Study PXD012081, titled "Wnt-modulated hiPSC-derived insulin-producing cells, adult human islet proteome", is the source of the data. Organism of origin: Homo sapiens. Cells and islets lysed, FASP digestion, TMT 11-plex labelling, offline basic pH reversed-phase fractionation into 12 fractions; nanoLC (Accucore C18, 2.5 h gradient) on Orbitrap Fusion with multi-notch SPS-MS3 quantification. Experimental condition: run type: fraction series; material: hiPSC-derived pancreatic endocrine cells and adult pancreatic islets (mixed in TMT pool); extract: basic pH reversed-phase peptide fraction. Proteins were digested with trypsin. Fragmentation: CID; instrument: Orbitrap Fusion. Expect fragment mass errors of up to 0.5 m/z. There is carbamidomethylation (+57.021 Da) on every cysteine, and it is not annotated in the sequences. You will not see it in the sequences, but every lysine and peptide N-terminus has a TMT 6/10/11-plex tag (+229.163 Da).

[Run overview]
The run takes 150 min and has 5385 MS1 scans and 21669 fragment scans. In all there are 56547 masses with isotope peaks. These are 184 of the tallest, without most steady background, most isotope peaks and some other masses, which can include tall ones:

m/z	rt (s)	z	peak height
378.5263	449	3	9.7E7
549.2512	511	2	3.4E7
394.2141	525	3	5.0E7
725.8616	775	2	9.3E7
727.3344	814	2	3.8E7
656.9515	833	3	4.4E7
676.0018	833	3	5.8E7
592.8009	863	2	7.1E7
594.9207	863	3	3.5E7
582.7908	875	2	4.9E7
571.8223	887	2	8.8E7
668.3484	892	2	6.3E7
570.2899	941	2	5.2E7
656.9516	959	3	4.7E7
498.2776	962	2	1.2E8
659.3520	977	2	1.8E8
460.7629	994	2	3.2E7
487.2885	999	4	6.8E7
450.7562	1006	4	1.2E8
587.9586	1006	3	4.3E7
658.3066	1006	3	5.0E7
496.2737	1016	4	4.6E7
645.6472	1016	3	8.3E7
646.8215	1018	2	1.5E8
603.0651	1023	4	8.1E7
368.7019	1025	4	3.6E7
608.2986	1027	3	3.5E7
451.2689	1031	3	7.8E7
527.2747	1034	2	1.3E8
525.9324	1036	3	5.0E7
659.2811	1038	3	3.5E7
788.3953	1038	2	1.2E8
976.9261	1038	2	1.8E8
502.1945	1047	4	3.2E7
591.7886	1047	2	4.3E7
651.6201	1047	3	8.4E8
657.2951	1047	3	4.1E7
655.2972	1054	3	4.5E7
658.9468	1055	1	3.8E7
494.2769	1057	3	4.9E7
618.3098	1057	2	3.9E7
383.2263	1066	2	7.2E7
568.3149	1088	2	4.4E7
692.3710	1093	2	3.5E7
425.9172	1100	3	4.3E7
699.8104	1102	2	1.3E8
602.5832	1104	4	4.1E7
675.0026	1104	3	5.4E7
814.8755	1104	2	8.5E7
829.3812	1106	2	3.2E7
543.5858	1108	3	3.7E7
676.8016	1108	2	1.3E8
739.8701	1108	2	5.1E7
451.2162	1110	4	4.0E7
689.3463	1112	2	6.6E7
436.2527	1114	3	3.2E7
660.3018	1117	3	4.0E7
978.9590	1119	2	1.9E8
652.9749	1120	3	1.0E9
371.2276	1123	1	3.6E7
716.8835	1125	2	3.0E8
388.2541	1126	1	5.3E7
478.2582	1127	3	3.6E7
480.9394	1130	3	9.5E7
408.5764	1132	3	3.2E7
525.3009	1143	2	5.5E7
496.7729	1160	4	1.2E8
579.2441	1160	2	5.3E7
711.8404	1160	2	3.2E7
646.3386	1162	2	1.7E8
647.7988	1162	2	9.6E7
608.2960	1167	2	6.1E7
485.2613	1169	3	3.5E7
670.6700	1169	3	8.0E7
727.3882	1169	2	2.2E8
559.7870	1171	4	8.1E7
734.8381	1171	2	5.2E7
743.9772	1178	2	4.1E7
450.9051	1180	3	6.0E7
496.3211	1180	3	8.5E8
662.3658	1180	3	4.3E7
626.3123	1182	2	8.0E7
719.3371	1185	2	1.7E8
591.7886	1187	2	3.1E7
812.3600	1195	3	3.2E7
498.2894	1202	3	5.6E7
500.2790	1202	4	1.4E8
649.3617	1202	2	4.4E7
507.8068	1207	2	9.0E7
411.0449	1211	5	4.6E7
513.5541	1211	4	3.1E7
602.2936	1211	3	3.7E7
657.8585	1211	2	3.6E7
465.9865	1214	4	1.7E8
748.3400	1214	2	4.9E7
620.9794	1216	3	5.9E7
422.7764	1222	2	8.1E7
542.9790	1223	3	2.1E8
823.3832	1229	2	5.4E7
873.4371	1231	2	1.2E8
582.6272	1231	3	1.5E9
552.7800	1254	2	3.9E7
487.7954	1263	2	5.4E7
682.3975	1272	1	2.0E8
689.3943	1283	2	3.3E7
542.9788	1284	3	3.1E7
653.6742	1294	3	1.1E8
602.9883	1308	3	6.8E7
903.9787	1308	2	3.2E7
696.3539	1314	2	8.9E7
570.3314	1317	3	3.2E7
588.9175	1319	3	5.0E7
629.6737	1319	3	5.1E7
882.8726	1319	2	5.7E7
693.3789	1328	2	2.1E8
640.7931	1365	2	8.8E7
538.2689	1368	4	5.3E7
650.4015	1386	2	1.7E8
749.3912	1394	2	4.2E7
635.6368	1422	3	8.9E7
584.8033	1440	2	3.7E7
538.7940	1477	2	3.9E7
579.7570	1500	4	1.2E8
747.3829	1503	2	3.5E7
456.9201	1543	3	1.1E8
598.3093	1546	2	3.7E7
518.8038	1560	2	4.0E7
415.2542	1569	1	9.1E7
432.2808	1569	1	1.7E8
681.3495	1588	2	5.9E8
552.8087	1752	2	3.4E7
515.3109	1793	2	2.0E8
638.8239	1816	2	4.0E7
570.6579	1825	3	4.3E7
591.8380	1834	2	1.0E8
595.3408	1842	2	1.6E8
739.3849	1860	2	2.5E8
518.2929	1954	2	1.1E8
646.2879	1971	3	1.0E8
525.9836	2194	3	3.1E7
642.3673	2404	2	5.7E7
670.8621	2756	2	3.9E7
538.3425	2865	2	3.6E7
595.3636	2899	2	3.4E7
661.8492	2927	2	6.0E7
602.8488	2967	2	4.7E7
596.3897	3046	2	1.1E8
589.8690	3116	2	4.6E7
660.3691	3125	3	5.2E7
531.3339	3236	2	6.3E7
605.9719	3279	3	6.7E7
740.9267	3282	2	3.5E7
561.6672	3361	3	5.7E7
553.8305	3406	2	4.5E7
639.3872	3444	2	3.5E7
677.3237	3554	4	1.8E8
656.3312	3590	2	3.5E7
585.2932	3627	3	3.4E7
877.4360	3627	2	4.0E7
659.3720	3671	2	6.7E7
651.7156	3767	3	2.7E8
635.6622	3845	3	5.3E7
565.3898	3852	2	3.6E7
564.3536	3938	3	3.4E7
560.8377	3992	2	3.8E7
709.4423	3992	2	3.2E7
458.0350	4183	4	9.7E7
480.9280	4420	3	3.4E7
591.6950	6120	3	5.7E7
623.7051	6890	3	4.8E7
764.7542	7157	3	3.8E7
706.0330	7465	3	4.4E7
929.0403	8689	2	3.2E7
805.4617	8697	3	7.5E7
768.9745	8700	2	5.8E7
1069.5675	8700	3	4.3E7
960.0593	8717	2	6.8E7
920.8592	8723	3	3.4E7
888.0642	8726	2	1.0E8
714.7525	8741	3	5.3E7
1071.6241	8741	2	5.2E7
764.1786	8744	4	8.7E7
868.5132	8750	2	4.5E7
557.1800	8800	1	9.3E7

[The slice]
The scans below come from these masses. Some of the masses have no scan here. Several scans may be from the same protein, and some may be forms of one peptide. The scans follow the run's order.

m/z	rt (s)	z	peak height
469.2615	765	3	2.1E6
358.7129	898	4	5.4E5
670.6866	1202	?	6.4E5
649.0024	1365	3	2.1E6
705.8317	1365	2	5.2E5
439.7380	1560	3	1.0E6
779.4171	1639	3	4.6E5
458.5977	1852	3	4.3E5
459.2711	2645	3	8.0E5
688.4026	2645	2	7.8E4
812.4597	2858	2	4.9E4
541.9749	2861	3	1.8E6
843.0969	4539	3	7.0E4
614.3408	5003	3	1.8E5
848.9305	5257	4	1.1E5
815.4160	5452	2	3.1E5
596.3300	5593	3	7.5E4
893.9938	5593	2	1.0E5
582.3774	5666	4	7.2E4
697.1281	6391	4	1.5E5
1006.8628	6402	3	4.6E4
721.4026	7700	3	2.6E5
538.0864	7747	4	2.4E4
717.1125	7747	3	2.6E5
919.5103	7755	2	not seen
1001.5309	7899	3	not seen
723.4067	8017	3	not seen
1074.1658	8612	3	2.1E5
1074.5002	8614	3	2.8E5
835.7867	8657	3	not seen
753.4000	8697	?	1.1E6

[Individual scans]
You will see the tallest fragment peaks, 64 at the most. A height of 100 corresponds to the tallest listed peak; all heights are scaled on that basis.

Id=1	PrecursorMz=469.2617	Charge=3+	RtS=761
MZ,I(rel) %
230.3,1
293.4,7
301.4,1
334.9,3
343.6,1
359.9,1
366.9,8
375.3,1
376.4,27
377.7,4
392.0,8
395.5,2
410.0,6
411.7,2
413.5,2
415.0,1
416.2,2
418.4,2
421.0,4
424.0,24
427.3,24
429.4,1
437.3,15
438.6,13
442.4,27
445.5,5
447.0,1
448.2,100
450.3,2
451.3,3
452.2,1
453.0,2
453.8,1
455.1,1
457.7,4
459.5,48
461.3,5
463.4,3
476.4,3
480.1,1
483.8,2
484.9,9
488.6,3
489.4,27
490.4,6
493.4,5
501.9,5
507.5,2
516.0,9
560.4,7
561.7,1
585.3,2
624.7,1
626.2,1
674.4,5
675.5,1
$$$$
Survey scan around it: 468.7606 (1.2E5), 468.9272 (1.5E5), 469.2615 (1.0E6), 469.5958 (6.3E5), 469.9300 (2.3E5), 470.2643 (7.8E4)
Ion assignments: 376.4 -> y1 | 489.4 -> y2 | 560.4 -> y3 | 674.4 -> y4 | 484.9 -> y6++ | 585.3 -> b3 | 366.9 -> b4++ | 424.0 -> b5++ | 459.5 -> b6++ | 516.0 -> b7++ | 490.4 -> y2 isotope | 675.5 -> y4 isotope
Top candidate: AHM[+15.9949]M[+15.9949]NAIK [confident]

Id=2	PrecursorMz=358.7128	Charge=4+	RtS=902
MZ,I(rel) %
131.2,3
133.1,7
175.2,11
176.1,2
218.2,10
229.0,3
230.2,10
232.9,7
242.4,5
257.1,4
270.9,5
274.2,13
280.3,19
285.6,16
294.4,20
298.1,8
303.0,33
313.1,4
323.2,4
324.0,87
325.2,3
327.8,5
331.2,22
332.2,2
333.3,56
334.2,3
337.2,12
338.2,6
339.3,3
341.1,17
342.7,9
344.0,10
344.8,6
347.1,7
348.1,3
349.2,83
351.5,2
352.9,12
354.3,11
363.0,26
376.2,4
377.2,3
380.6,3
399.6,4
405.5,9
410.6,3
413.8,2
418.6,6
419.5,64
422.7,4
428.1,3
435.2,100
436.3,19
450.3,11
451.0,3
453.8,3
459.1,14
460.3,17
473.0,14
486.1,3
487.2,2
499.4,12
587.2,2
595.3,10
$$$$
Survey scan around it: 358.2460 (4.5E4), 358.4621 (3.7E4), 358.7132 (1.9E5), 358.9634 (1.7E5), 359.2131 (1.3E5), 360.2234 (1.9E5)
Ion assignments: 175.2 -> y1 | 435.2 -> y3 | 218.2 -> y3++ | 595.3 -> y4 | 298.1 -> y4++ | 294.4 -> b1++ | 363.0 -> b2++ | 419.5 -> b3++ | 499.4 -> b4++ | 333.3 -> b4+++ | 436.3 -> y3 isotope
Top candidate: KHICPYR [confident]

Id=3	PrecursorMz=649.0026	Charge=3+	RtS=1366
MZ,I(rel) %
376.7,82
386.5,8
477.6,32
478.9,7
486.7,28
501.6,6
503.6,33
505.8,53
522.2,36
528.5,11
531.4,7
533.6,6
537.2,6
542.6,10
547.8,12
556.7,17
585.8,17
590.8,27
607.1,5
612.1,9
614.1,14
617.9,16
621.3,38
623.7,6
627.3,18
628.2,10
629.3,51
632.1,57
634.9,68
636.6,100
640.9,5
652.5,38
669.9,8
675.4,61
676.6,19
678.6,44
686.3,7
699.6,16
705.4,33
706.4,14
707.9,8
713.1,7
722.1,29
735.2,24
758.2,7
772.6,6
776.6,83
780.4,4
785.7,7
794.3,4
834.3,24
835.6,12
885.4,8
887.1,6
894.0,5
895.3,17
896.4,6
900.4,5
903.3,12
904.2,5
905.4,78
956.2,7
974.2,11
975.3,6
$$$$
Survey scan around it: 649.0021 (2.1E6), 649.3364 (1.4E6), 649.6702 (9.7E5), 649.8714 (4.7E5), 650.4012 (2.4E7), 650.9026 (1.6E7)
Ion assignments: 376.7 -> y1 | 477.6 -> y2 | 590.8 -> y3 | 705.4 -> y4 | 486.7 -> y6++ | 537.2 -> y7++ | 585.8 -> y8++ | 722.1 -> y11++ | 503.6 -> b3 | 675.4 -> b5 | 776.6 -> b6 | 556.7 -> b9++ | 621.3 -> b10++ | 678.6 -> b11++ | 735.2 -> b12++ | 785.7 -> b13++ | 627.3 -> y9-H2O++ | 612.1 -> b10-H2O++ | 706.4 -> y4 isotope
Top candidate: ASN[+0.9840]GDTPTHEDLTK [probable]

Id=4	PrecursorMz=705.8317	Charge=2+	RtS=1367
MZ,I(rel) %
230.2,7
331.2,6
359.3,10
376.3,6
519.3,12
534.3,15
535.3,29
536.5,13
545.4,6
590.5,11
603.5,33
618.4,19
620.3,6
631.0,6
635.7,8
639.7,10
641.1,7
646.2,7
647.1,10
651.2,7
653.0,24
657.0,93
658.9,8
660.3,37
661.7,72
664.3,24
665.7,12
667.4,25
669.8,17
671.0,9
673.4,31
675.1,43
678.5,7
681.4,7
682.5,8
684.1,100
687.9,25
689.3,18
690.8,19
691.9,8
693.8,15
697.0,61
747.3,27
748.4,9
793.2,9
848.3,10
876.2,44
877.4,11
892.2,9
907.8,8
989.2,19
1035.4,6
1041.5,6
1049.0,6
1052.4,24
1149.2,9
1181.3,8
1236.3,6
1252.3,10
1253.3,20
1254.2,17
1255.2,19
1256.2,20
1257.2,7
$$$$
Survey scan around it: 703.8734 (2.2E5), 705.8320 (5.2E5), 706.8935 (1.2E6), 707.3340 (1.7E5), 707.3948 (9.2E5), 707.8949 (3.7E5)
Ion assignments: 535.3 -> y4 | 664.3 -> y5 | 793.2 -> y6 | 892.2 -> y7 | 1052.4 -> y8 | 359.3 -> b1 | 519.3 -> b2 | 618.4 -> b3 | 747.3 -> b4 | 876.2 -> b5 | 989.2 -> b6 | 1236.3 -> b8 | 646.2 -> y5-H2O | 647.1 -> y5-NH3 | 1035.4 -> y8-NH3 | 331.2 -> a1 | 697.0 -> precursor-H2O++ | 536.5 -> y4 isotope | 748.4 -> b4 isotope
Top candidate: ECVEELCSR [confident]

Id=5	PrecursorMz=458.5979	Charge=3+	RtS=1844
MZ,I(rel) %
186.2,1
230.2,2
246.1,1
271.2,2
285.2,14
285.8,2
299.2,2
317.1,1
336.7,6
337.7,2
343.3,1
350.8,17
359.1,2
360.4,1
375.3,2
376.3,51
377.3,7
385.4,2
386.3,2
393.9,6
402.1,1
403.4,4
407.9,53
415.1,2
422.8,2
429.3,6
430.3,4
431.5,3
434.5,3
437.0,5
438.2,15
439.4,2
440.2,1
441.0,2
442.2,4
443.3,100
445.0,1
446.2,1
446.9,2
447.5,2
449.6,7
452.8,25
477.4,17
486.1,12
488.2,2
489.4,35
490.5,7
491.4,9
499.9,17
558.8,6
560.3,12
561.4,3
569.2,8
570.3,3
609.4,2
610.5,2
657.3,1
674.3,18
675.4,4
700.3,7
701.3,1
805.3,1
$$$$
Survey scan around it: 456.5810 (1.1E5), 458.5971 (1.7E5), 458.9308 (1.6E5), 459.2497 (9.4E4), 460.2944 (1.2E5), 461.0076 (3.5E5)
Relative to scan 1, this peptide measures about 31.99 Da lighter. Recurring here: that scan's y1, y2, y3 and y4. Shifted by that mass, divided by the ion's charge: that scan's b4++ to 350.8, b5++ to 407.9, b6++ to 443.3, b7++ to 499.9.
Ion assignments: 376.3 -> y1 | 489.4 -> y2 | 560.3 -> y3 | 674.3 -> y4 | 403.4 -> y5++ | 438.2 -> b2 | 569.2 -> b3 | 285.2 -> b3++ | 700.3 -> b4 | 350.8 -> b4++ | 407.9 -> b5++ | 443.3 -> b6++ | 499.9 -> b7++ | 452.8 -> precursor-H2O+++ | 377.3 -> y1 isotope | 439.4 -> b2 isotope | 490.5 -> y2 isotope | 561.4 -> y3 isotope | 570.3 -> b3 isotope | 675.4 -> y4 isotope | 701.3 -> b4 isotope
Top candidate: AHMMNAIK [confident]

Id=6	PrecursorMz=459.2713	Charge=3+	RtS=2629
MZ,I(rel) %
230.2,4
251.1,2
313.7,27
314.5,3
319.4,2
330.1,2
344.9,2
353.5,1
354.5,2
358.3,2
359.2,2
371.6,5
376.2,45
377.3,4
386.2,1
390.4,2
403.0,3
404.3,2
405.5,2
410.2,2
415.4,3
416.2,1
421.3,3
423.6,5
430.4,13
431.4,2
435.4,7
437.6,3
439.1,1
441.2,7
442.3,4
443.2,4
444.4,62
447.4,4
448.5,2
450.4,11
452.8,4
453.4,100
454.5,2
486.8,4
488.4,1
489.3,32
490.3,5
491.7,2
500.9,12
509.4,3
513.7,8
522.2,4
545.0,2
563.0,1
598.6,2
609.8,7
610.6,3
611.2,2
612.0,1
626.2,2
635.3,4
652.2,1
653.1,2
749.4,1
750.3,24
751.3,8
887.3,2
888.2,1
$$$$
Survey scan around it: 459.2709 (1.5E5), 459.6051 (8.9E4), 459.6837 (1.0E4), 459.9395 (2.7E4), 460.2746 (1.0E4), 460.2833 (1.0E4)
Ion assignments: 376.2 -> y1 | 489.3 -> y2 | 313.7 -> y3++ | 509.4 -> y6++ | 522.2 -> b2 | 635.3 -> b3 | 750.3 -> b4 | 444.4 -> b5++ | 500.9 -> b6++ | 453.4 -> precursor-H2O+++ | 377.3 -> y1 isotope | 490.3 -> y2 isotope | 751.3 -> b4 isotope
Top candidate: EYIDHLK [confident]

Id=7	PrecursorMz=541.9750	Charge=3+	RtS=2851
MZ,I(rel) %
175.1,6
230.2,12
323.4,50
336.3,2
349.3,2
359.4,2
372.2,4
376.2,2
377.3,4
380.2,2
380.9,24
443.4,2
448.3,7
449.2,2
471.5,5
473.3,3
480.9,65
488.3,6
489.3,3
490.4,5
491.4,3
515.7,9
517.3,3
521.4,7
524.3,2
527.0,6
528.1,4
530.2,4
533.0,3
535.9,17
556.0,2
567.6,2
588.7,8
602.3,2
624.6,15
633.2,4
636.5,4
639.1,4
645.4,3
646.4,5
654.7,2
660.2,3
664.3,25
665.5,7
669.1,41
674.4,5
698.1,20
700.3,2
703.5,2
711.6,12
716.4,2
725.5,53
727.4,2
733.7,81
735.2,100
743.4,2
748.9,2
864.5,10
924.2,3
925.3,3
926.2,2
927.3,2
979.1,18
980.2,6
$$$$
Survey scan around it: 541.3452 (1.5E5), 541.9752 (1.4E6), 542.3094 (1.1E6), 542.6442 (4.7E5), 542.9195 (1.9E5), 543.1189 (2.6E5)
Ion assignments: 175.1 -> y1 | 645.4 -> y3 | 323.4 -> y3++ | 380.9 -> y4++ | 480.9 -> y6++ | 624.6 -> y9++ | 377.3 -> b1 | 448.3 -> b2 | 664.3 -> b4 | 735.2 -> b5 | 864.5 -> b6 | 490.4 -> b7++ | 669.1 -> b8++ | 725.5 -> b9++ | 517.3 -> b3-H2O | 349.3 -> a1 | 535.9 -> precursor-H2O+++ | 449.2 -> b2 isotope
Top candidate: FASEAEDKIR [confident]

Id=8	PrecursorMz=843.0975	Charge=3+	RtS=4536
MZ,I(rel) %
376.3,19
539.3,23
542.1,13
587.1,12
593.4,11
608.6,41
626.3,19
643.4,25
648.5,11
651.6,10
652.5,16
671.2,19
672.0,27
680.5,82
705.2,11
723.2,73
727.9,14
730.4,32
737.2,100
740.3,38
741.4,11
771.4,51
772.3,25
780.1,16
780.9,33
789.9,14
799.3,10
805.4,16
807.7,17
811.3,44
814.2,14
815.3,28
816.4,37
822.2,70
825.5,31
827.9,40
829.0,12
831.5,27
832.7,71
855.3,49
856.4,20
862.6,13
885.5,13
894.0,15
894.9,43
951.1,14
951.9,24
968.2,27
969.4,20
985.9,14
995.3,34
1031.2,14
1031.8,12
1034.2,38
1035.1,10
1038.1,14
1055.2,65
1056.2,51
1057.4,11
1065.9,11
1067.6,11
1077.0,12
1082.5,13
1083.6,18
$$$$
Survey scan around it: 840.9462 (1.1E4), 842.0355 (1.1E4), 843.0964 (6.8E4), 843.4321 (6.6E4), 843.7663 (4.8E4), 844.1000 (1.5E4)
Ion assignments: 539.3 -> y2 | 626.3 -> y3 | 740.3 -> y4 | 855.3 -> y5 | 1055.2 -> y7 | 831.5 -> y13++ | 593.4 -> b3 | 737.2 -> b5 | 608.6 -> b9++ | 651.6 -> b10++ | 680.5 -> b11++ | 780.1 -> b13++ | 894.9 -> b15++ | 995.3 -> b17++ | 671.2 -> b11-H2O++ | 727.9 -> b12-H2O++ | 827.9 -> b14-H2O++ | 885.5 -> b15-H2O++ | 985.9 -> b17-H2O++ | 968.2 -> y6 or y16++ | 741.4 -> y4 isotope | 856.4 -> y5 isotope | 1056.2 -> y7 isotope
Top candidate: IIHGSESM[+15.9949]DSGISLDNSYK [confident]

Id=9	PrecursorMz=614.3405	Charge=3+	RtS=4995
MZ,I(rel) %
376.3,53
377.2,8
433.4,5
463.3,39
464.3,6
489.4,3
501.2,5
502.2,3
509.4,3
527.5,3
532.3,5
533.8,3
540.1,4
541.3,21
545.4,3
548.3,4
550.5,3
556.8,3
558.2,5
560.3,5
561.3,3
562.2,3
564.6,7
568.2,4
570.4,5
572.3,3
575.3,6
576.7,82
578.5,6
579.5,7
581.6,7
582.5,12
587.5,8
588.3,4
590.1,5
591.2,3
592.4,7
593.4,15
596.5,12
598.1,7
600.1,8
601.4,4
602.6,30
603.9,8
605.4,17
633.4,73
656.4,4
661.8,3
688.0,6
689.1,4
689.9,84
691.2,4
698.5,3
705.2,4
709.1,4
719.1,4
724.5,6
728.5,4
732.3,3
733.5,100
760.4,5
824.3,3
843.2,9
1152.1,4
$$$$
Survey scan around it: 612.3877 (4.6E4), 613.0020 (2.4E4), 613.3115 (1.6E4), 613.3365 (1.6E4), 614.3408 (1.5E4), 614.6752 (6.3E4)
Ion assignments: 376.3 -> y1 | 463.3 -> y2 | 541.3 -> b8++ | 633.4 -> b10++ | 689.9 -> b11++ | 733.5 -> b12++ | 576.7 -> y3 or b9++ | 377.2 -> y1 isotope | 464.3 -> y2 isotope
Top candidate: TSDGSFQEAIISK [confident]

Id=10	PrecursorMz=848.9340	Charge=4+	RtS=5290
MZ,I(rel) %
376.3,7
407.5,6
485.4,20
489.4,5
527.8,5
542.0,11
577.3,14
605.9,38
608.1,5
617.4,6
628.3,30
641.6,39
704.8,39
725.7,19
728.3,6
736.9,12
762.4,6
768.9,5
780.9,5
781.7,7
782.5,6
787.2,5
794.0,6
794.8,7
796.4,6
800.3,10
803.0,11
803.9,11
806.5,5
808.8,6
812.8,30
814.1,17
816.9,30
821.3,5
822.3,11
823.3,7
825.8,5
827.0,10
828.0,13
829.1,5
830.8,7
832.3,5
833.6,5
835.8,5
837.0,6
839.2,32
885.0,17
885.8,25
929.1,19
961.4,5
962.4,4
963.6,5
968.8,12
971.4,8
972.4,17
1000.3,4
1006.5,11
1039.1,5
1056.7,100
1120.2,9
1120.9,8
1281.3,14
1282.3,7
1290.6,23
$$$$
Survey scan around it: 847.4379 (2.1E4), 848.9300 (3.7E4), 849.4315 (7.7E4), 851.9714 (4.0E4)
Ion assignments: no ion series assigned
Top candidate: unassigned

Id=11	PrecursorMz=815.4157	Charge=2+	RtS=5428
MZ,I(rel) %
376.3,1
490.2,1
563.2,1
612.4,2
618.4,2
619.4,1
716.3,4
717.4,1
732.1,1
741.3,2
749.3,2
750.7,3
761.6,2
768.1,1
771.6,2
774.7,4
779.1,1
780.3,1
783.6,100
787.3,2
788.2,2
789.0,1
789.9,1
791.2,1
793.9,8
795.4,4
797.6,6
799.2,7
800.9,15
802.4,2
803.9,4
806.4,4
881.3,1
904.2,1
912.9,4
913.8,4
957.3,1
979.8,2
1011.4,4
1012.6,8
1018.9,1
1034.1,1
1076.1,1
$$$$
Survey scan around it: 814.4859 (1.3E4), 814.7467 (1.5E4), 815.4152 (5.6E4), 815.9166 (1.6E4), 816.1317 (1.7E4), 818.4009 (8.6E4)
Ion assignments: 749.3 -> y6 | 806.4 -> precursor-H2O++
Top candidate: SSTQM[+15.9949]TWGALFR [probable]

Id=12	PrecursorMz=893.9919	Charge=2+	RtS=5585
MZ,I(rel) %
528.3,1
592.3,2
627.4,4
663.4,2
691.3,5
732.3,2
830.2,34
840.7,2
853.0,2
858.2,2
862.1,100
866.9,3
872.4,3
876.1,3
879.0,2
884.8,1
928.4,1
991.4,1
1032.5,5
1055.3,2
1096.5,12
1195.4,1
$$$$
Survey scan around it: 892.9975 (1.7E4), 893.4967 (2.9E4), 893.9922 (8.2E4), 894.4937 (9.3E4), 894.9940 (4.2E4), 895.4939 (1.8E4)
Ion assignments: 732.3 -> y6 | 1096.5 -> y10 | 691.3 -> b4
Top candidate: M[+15.9949]SQVPAPVPLM[+15.9949]SLR [probable]

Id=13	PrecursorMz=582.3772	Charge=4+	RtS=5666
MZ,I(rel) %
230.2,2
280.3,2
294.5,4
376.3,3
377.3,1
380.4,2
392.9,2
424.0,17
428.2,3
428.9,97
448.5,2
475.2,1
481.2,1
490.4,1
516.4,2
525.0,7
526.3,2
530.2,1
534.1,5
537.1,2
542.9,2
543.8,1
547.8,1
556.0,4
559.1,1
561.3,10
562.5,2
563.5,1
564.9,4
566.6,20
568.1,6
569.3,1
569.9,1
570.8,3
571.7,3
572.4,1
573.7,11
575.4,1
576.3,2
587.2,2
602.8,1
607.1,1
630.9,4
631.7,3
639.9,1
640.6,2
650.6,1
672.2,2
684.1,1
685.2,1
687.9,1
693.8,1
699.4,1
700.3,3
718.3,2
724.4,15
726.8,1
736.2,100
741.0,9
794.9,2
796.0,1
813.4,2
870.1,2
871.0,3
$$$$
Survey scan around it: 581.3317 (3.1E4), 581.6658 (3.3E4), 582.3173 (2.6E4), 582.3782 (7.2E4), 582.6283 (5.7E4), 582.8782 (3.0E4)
Ion assignments: 376.3 -> y1 | 424.0 -> y3++ | 736.2 -> y9++ | 428.9 -> b4++ | 534.1 -> b6++ | 741.0 -> b10++ | 724.4 -> b3-NH3 | 377.3 -> y1 isotope
Top candidate: KPGDPLVISDIKK [confident]

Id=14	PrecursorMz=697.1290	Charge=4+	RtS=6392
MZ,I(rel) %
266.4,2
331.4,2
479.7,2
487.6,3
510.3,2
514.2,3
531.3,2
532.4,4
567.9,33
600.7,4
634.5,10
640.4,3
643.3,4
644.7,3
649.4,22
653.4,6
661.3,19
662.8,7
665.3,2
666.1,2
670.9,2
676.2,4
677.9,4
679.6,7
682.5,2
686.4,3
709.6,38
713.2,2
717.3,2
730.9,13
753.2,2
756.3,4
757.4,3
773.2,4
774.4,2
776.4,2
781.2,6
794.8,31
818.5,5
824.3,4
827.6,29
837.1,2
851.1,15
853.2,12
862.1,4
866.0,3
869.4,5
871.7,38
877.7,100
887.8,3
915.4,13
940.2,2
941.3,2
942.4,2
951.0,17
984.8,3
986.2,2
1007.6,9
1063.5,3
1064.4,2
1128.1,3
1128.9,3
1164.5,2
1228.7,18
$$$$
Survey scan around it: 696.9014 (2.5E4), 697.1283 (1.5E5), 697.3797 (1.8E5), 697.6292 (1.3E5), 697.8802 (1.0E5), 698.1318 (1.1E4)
Ion assignments: 531.3 -> y4 | 661.3 -> b4 | 794.8 -> b9++ | 851.1 -> b10++ | 915.4 -> b11++ | 1128.1 -> b15++ | 514.2 -> y4-NH3
Top candidate: SQTDKDYYQLQAILEAERR [confident]

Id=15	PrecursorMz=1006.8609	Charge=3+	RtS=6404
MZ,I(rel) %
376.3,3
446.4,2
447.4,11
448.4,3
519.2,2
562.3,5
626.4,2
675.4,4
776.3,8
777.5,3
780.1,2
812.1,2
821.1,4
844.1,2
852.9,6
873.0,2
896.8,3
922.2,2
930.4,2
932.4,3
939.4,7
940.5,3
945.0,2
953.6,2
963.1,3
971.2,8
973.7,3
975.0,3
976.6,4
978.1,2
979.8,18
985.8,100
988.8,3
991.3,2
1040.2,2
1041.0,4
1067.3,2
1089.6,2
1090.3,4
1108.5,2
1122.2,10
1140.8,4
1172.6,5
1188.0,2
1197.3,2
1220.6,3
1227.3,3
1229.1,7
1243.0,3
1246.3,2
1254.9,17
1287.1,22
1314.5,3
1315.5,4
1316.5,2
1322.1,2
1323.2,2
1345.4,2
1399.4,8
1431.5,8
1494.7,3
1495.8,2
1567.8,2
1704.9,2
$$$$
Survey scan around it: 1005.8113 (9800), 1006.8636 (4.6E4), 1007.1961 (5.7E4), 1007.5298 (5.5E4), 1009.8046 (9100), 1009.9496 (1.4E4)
Ion assignments: 376.3 -> y1 | 447.4 -> y2 | 562.3 -> y3 | 675.4 -> y4 | 776.3 -> y5 | 939.4 -> y6 | 1314.5 -> y9 | 1243.0 -> y20++ | 1089.6 -> b8 | 1704.9 -> b14 | 896.8 -> b15++ | 976.6 -> b16++ | 1122.2 -> b18++ | 1172.6 -> b19++ | 1229.1 -> b20++ | 1287.1 -> b21++ | 448.4 -> y2 isotope | 777.5 -> y5 isotope | 940.5 -> y6 isotope
Top candidate: GM[+15.9949]TRPLSTLISSSQSCQYTLDAK [confident]

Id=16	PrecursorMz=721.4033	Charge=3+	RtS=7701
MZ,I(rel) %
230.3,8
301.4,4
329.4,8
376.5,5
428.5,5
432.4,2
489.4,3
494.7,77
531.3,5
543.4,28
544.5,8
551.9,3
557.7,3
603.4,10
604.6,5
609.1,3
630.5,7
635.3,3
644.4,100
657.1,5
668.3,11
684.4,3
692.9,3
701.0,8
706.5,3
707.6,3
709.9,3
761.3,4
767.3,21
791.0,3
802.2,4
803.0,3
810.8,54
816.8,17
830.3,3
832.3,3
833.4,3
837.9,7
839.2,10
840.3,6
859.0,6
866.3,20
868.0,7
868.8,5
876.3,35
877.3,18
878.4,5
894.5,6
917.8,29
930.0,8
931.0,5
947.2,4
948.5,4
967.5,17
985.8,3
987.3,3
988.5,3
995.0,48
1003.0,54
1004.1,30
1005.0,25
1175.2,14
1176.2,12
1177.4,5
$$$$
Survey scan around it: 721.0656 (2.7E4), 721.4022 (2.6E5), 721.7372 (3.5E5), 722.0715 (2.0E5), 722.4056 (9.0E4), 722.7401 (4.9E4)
Ion assignments: 531.3 -> y4 | 494.7 -> y6++ | 551.9 -> y7++ | 810.8 -> y12++ | 868.0 -> y13++ | 917.8 -> y14++ | 329.4 -> b1 | 543.4 -> b3 | 761.3 -> b5 | 876.3 -> b6 | 816.8 -> b11++ | 866.3 -> b12++ | 930.0 -> b13++ | 995.0 -> b14++ | 767.3 -> y11++ or b10++ | 544.5 -> b3 isotope | 877.3 -> b6 isotope
Top candidate: VVDSMDALDKVVQER [confident]

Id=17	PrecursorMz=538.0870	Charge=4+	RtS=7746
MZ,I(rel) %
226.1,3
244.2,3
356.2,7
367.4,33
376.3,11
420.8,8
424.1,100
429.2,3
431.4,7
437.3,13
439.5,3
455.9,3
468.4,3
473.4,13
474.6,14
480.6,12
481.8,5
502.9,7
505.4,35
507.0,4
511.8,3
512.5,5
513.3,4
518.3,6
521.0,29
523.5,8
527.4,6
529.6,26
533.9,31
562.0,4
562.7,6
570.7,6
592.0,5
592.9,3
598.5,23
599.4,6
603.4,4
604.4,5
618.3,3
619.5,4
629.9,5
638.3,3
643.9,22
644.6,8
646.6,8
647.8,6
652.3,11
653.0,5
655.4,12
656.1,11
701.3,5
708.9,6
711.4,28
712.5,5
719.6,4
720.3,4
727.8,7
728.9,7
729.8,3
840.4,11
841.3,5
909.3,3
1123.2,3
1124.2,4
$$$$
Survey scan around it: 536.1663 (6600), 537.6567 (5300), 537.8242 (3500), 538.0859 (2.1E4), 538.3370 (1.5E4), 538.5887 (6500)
Ion assignments: 376.3 -> y1 | 367.4 -> y2++ | 424.1 -> y3++ | 505.4 -> y4++ | 655.4 -> y7++ | 437.3 -> y7+++ | 480.6 -> y8+++ | 527.4 -> b3 | 711.4 -> b5 | 840.4 -> b6 | 420.8 -> b6++ | 652.3 -> b10++ | 708.9 -> b11++ | 646.6 -> y7-H2O++ | 598.5 -> b4 or y6++ | 712.5 -> b5 isotope | 841.3 -> b6 isotope
Top candidate: LALALENEGYIKK [confident]

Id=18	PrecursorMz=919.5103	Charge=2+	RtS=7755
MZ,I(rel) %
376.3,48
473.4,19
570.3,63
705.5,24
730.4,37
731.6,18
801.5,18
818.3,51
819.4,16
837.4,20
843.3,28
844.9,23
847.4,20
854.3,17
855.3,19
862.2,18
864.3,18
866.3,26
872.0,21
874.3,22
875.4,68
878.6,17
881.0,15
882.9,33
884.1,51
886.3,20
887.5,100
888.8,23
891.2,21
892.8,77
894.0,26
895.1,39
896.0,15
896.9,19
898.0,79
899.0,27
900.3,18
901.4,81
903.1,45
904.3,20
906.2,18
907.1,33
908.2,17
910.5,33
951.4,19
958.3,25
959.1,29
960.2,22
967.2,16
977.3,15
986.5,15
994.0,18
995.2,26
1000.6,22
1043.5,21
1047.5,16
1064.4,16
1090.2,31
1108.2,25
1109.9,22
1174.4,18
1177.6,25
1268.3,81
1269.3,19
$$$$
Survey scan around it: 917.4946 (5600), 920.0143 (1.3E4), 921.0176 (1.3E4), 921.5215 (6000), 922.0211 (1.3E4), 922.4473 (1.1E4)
Ion assignments: 376.3 -> y1 | 570.3 -> y3 | 730.4 -> y4 | 843.3 -> y5 | 1174.4 -> y8 | 995.2 -> b7 | 1268.3 -> b9 | 977.3 -> b7-H2O | 910.5 -> precursor-H2O++ | 731.6 -> y4 isotope | 1269.3 -> b9 isotope
Top candidate: FSSLTETLCPPK [confident]

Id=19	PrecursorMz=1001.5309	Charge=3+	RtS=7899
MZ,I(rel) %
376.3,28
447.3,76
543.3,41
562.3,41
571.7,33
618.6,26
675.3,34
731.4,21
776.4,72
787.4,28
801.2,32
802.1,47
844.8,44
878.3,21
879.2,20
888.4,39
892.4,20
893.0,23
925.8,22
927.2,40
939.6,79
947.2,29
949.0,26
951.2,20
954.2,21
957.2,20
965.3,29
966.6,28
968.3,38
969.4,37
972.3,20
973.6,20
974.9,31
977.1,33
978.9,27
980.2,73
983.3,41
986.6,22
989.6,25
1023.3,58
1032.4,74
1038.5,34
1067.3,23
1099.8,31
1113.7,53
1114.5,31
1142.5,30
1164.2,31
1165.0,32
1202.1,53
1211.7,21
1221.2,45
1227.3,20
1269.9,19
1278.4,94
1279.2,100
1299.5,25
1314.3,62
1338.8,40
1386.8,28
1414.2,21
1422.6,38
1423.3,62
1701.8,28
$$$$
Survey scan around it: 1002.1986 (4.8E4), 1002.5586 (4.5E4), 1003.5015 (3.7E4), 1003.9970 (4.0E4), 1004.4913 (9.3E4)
Compared with scan 15, the neutral mass is about 15.99 Da lighter. Recurring here: that scan's y1, y2, y3, y5 and y6. Shifted by that mass, divided by the ion's charge: scan 15's b15++ to 888.4, b16++ to 968.3, b20++ to 1221.2.
Ion assignments: 376.3 -> y1 | 447.3 -> y2 | 562.3 -> y3 | 776.4 -> y5 | 939.6 -> y6 | 965.3 -> y15++ | 972.3 -> b7 | 1299.5 -> b10 | 1386.8 -> b11 | 844.8 -> b14++ | 888.4 -> b15++ | 968.3 -> b16++ | 1032.4 -> b17++ | 1221.2 -> b20++ | 1278.4 -> b21++ | 1314.3 -> b22++ | 1269.9 -> b21-H2O++ | 675.3 -> y4 or b4 | 1165.0 -> y19++ or b19++
Top candidate: GMTRPLSTLISSSQSCQYTLDAK [confident]

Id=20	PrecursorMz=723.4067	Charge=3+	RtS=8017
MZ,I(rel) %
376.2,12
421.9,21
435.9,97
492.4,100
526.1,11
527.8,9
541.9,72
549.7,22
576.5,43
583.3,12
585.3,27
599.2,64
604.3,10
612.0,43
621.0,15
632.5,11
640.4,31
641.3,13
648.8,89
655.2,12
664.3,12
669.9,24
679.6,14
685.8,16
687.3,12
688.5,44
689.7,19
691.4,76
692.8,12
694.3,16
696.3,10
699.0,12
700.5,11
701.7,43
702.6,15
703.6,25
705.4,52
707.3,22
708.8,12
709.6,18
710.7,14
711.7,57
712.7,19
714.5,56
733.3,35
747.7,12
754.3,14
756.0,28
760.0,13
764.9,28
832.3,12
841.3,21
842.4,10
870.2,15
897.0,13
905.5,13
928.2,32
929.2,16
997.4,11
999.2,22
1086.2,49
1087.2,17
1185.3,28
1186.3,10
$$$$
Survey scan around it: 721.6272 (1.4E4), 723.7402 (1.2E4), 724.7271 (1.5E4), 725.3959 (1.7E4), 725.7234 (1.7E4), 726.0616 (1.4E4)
Ion assignments: 754.3 -> y7 | 841.3 -> y8 | 928.2 -> y9 | 999.2 -> y10 | 1086.2 -> y11 | 1185.3 -> y12 | 733.3 -> b4 | 870.2 -> b5 | 435.9 -> b5++ | 492.4 -> b6++ | 541.9 -> b7++ | 585.3 -> b8++ | 664.3 -> b10++ | 764.9 -> b12++ | 905.5 -> b15++ | 997.4 -> b17++ | 526.1 -> y5-NH3 | 842.4 -> y8 isotope | 929.2 -> y9 isotope | 1087.2 -> y11 isotope | 1186.3 -> y12 isotope
Top candidate: LFNEHLVSASSNPALALR [confident]

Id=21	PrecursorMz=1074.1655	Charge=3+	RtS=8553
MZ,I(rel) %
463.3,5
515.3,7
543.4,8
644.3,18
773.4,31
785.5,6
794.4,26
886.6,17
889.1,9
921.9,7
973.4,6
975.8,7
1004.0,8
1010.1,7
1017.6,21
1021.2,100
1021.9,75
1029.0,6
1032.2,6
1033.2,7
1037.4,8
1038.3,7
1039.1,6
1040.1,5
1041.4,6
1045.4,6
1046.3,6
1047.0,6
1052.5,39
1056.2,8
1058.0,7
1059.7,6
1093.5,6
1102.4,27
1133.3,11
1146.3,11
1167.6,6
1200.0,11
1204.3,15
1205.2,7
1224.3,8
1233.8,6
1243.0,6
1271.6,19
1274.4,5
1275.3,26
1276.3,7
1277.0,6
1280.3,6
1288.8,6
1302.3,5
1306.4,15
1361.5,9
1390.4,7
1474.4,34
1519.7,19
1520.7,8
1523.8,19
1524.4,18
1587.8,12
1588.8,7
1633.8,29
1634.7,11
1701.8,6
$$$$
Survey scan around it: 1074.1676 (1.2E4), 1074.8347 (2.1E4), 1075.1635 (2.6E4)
Ion assignments: 644.3 -> y5 | 773.4 -> y6 | 886.6 -> y7 | 1017.6 -> y8 | 1146.3 -> y9 | 1274.4 -> y10 | 1361.5 -> y11 | 1587.8 -> y13 | 794.4 -> y13++ | 1701.8 -> y14 | 973.4 -> y16++ | 543.4 -> b3 | 1133.3 -> b8 | 1204.3 -> b9 | 1275.3 -> b10 | 1390.4 -> b11 | 1519.7 -> b12 | 1633.8 -> b13 | 1102.4 -> b18++ | 1474.4 -> b24++ | 1523.8 -> b25++ | 785.5 -> y13-H2O++ | 1029.0 -> b17-H2O++ | 1093.5 -> b18-H2O++ | 1205.2 -> b9 isotope | 1276.3 -> b10 isotope | 1520.7 -> b12 isotope | 1588.8 -> y13 isotope | 1634.7 -> b13 isotope
Top candidate: SLLCGEDEAADENPESQEMLEEQLVR [confident]

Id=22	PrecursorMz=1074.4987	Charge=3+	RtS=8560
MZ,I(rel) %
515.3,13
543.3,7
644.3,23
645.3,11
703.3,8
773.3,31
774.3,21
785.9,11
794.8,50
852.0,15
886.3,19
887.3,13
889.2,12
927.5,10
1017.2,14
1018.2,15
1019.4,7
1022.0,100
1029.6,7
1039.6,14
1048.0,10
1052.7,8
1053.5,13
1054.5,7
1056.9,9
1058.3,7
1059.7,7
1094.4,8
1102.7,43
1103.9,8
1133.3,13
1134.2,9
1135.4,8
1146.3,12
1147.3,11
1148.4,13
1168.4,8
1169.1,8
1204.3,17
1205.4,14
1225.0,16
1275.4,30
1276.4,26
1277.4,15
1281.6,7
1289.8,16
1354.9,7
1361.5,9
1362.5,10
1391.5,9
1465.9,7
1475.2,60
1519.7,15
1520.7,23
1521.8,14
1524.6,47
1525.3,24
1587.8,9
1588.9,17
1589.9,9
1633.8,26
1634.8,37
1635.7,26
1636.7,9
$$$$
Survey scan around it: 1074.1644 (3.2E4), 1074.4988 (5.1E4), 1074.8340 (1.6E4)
Relative to scan 21, the neutral mass is about 1.00 Da heavier. The peaks in common include scan 21's y5, y6, y7, y8, y9, y11, y13 and y13++.
Ion assignments: 515.3 -> y4 | 644.3 -> y5 | 773.3 -> y6 | 886.3 -> y7 | 1017.2 -> y8 | 1146.3 -> y9 | 1361.5 -> y11 | 1587.8 -> y13 | 794.8 -> y13++ | 852.0 -> y14++ | 543.3 -> b3 | 703.3 -> b4 | 889.2 -> b6 | 1133.3 -> b8 | 1204.3 -> b9 | 1275.4 -> b10 | 1519.7 -> b12 | 1634.8 -> b13 | 1102.7 -> b18++ | 1168.4 -> b19++ | 1225.0 -> b20++ | 1289.8 -> b21++ | 1524.6 -> b25++ | 1029.6 -> b17-H2O++ | 1362.5 -> a11 | 645.3 -> y5 isotope | 887.3 -> y7 isotope | 1134.2 -> b8 isotope | 1205.4 -> b9 isotope | 1276.4 -> b10 isotope | 1635.7 -> b13 isotope
Top candidate: SLLCGEDEAADEN[+0.9840]PESQEMLEEQLVR [possible]; else SLLCGEDEAADENPESQ[+0.9840]EMLEEQLVR [unlikely]
Too few site-determining ions to place the modification firmly.

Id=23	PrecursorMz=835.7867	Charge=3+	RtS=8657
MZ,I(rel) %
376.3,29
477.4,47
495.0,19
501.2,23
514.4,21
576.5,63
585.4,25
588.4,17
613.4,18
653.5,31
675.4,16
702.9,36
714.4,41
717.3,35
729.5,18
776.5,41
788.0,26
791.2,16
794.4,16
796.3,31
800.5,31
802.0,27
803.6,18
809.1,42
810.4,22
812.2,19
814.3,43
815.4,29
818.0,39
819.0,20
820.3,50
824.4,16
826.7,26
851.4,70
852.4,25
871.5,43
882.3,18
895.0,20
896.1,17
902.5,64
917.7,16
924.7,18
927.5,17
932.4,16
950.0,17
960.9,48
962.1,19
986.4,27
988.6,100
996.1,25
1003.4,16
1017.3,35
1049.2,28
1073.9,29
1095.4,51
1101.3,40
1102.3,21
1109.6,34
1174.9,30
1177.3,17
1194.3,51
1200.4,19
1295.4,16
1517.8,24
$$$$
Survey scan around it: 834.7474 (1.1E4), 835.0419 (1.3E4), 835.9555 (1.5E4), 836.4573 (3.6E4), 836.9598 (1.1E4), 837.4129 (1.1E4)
Ion assignments: 585.4 -> y5 | 714.4 -> y6 | 851.4 -> y7 | 988.6 -> y8 | 495.0 -> y8++ | 895.0 -> y15++ | 1003.4 -> y17++ | 501.2 -> b3 | 588.4 -> b4 | 717.3 -> b5 | 902.5 -> b7 | 653.5 -> b10++ | 702.9 -> b11++ | 1517.8 -> b12 | 960.9 -> b15++ | 1017.3 -> b16++ | 1073.9 -> b17++ | 1109.6 -> b18++ | 852.4 -> y7 isotope
Top candidate: DGVSEGQFQQVLHHELLAIR [confident]

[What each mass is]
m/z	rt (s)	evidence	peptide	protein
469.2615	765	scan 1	AHM[+15.9949]M[+15.9949]NAIK	EBNA1BP2
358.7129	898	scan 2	KHICPYR	CPM
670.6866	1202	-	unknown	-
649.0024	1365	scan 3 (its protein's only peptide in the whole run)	ASN[+0.9840]GDTPTHEDLTK	EPB41 (rests on one peptide)
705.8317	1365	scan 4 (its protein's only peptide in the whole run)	ECVEELCSR	GAS6 (rests on one peptide)
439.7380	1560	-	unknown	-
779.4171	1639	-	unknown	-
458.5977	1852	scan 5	AHMMNAIK	EBNA1BP2
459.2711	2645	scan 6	EYIDHLK	SUGP2
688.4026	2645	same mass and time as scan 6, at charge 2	EYIDHLK	SUGP2
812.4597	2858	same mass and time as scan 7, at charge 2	FASEAEDKIR	LARS1
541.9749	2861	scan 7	FASEAEDKIR	LARS1
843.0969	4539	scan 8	IIHGSESM[+15.9949]DSGISLDNSYK	CASP3
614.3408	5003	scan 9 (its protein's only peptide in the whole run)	TSDGSFQEAIISK	ARID4A (rests on one peptide)
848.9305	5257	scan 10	unknown	-
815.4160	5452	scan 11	SSTQM[+15.9949]TWGALFR	XPO5
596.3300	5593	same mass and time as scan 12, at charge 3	M[+15.9949]SQVPAPVPLM[+15.9949]SLR	SRRM2
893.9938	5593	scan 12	M[+15.9949]SQVPAPVPLM[+15.9949]SLR	SRRM2
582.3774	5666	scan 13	KPGDPLVISDIKK	GRIP1
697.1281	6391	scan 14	SQTDKDYYQLQAILEAERR	ROCK1
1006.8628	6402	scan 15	GM[+15.9949]TRPLSTLISSSQSCQYTLDAK	APOB
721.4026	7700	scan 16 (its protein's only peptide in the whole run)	VVDSMDALDKVVQER	MRPL47 (rests on one peptide)
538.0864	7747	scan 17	LALALENEGYIKK	PPP4R3A (or a close relative)
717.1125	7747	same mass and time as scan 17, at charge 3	LALALENEGYIKK	PPP4R3A (or a close relative)
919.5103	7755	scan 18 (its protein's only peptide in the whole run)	FSSLTETLCPPK	LYSMD3 (rests on one peptide)
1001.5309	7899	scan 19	GMTRPLSTLISSSQSCQYTLDAK	APOB
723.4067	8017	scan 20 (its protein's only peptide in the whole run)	LFNEHLVSASSNPALALR	SZT2 (rests on one peptide)
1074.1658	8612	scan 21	SLLCGEDEAADENPESQEMLEEQLVR	XPO5
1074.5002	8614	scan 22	SLLCGEDEAADEN[+0.9840]PESQEMLEEQLVR (site uncertain)	XPO5
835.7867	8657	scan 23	DGVSEGQFQQVLHHELLAIR	AGO2
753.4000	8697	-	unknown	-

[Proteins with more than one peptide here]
- Scans 11, 21 and 22: 2 peptides of Exportin-5 (XPO5, Q9HAV4). These scans cover residues 369-380 and 938-963 of its 1204 residues.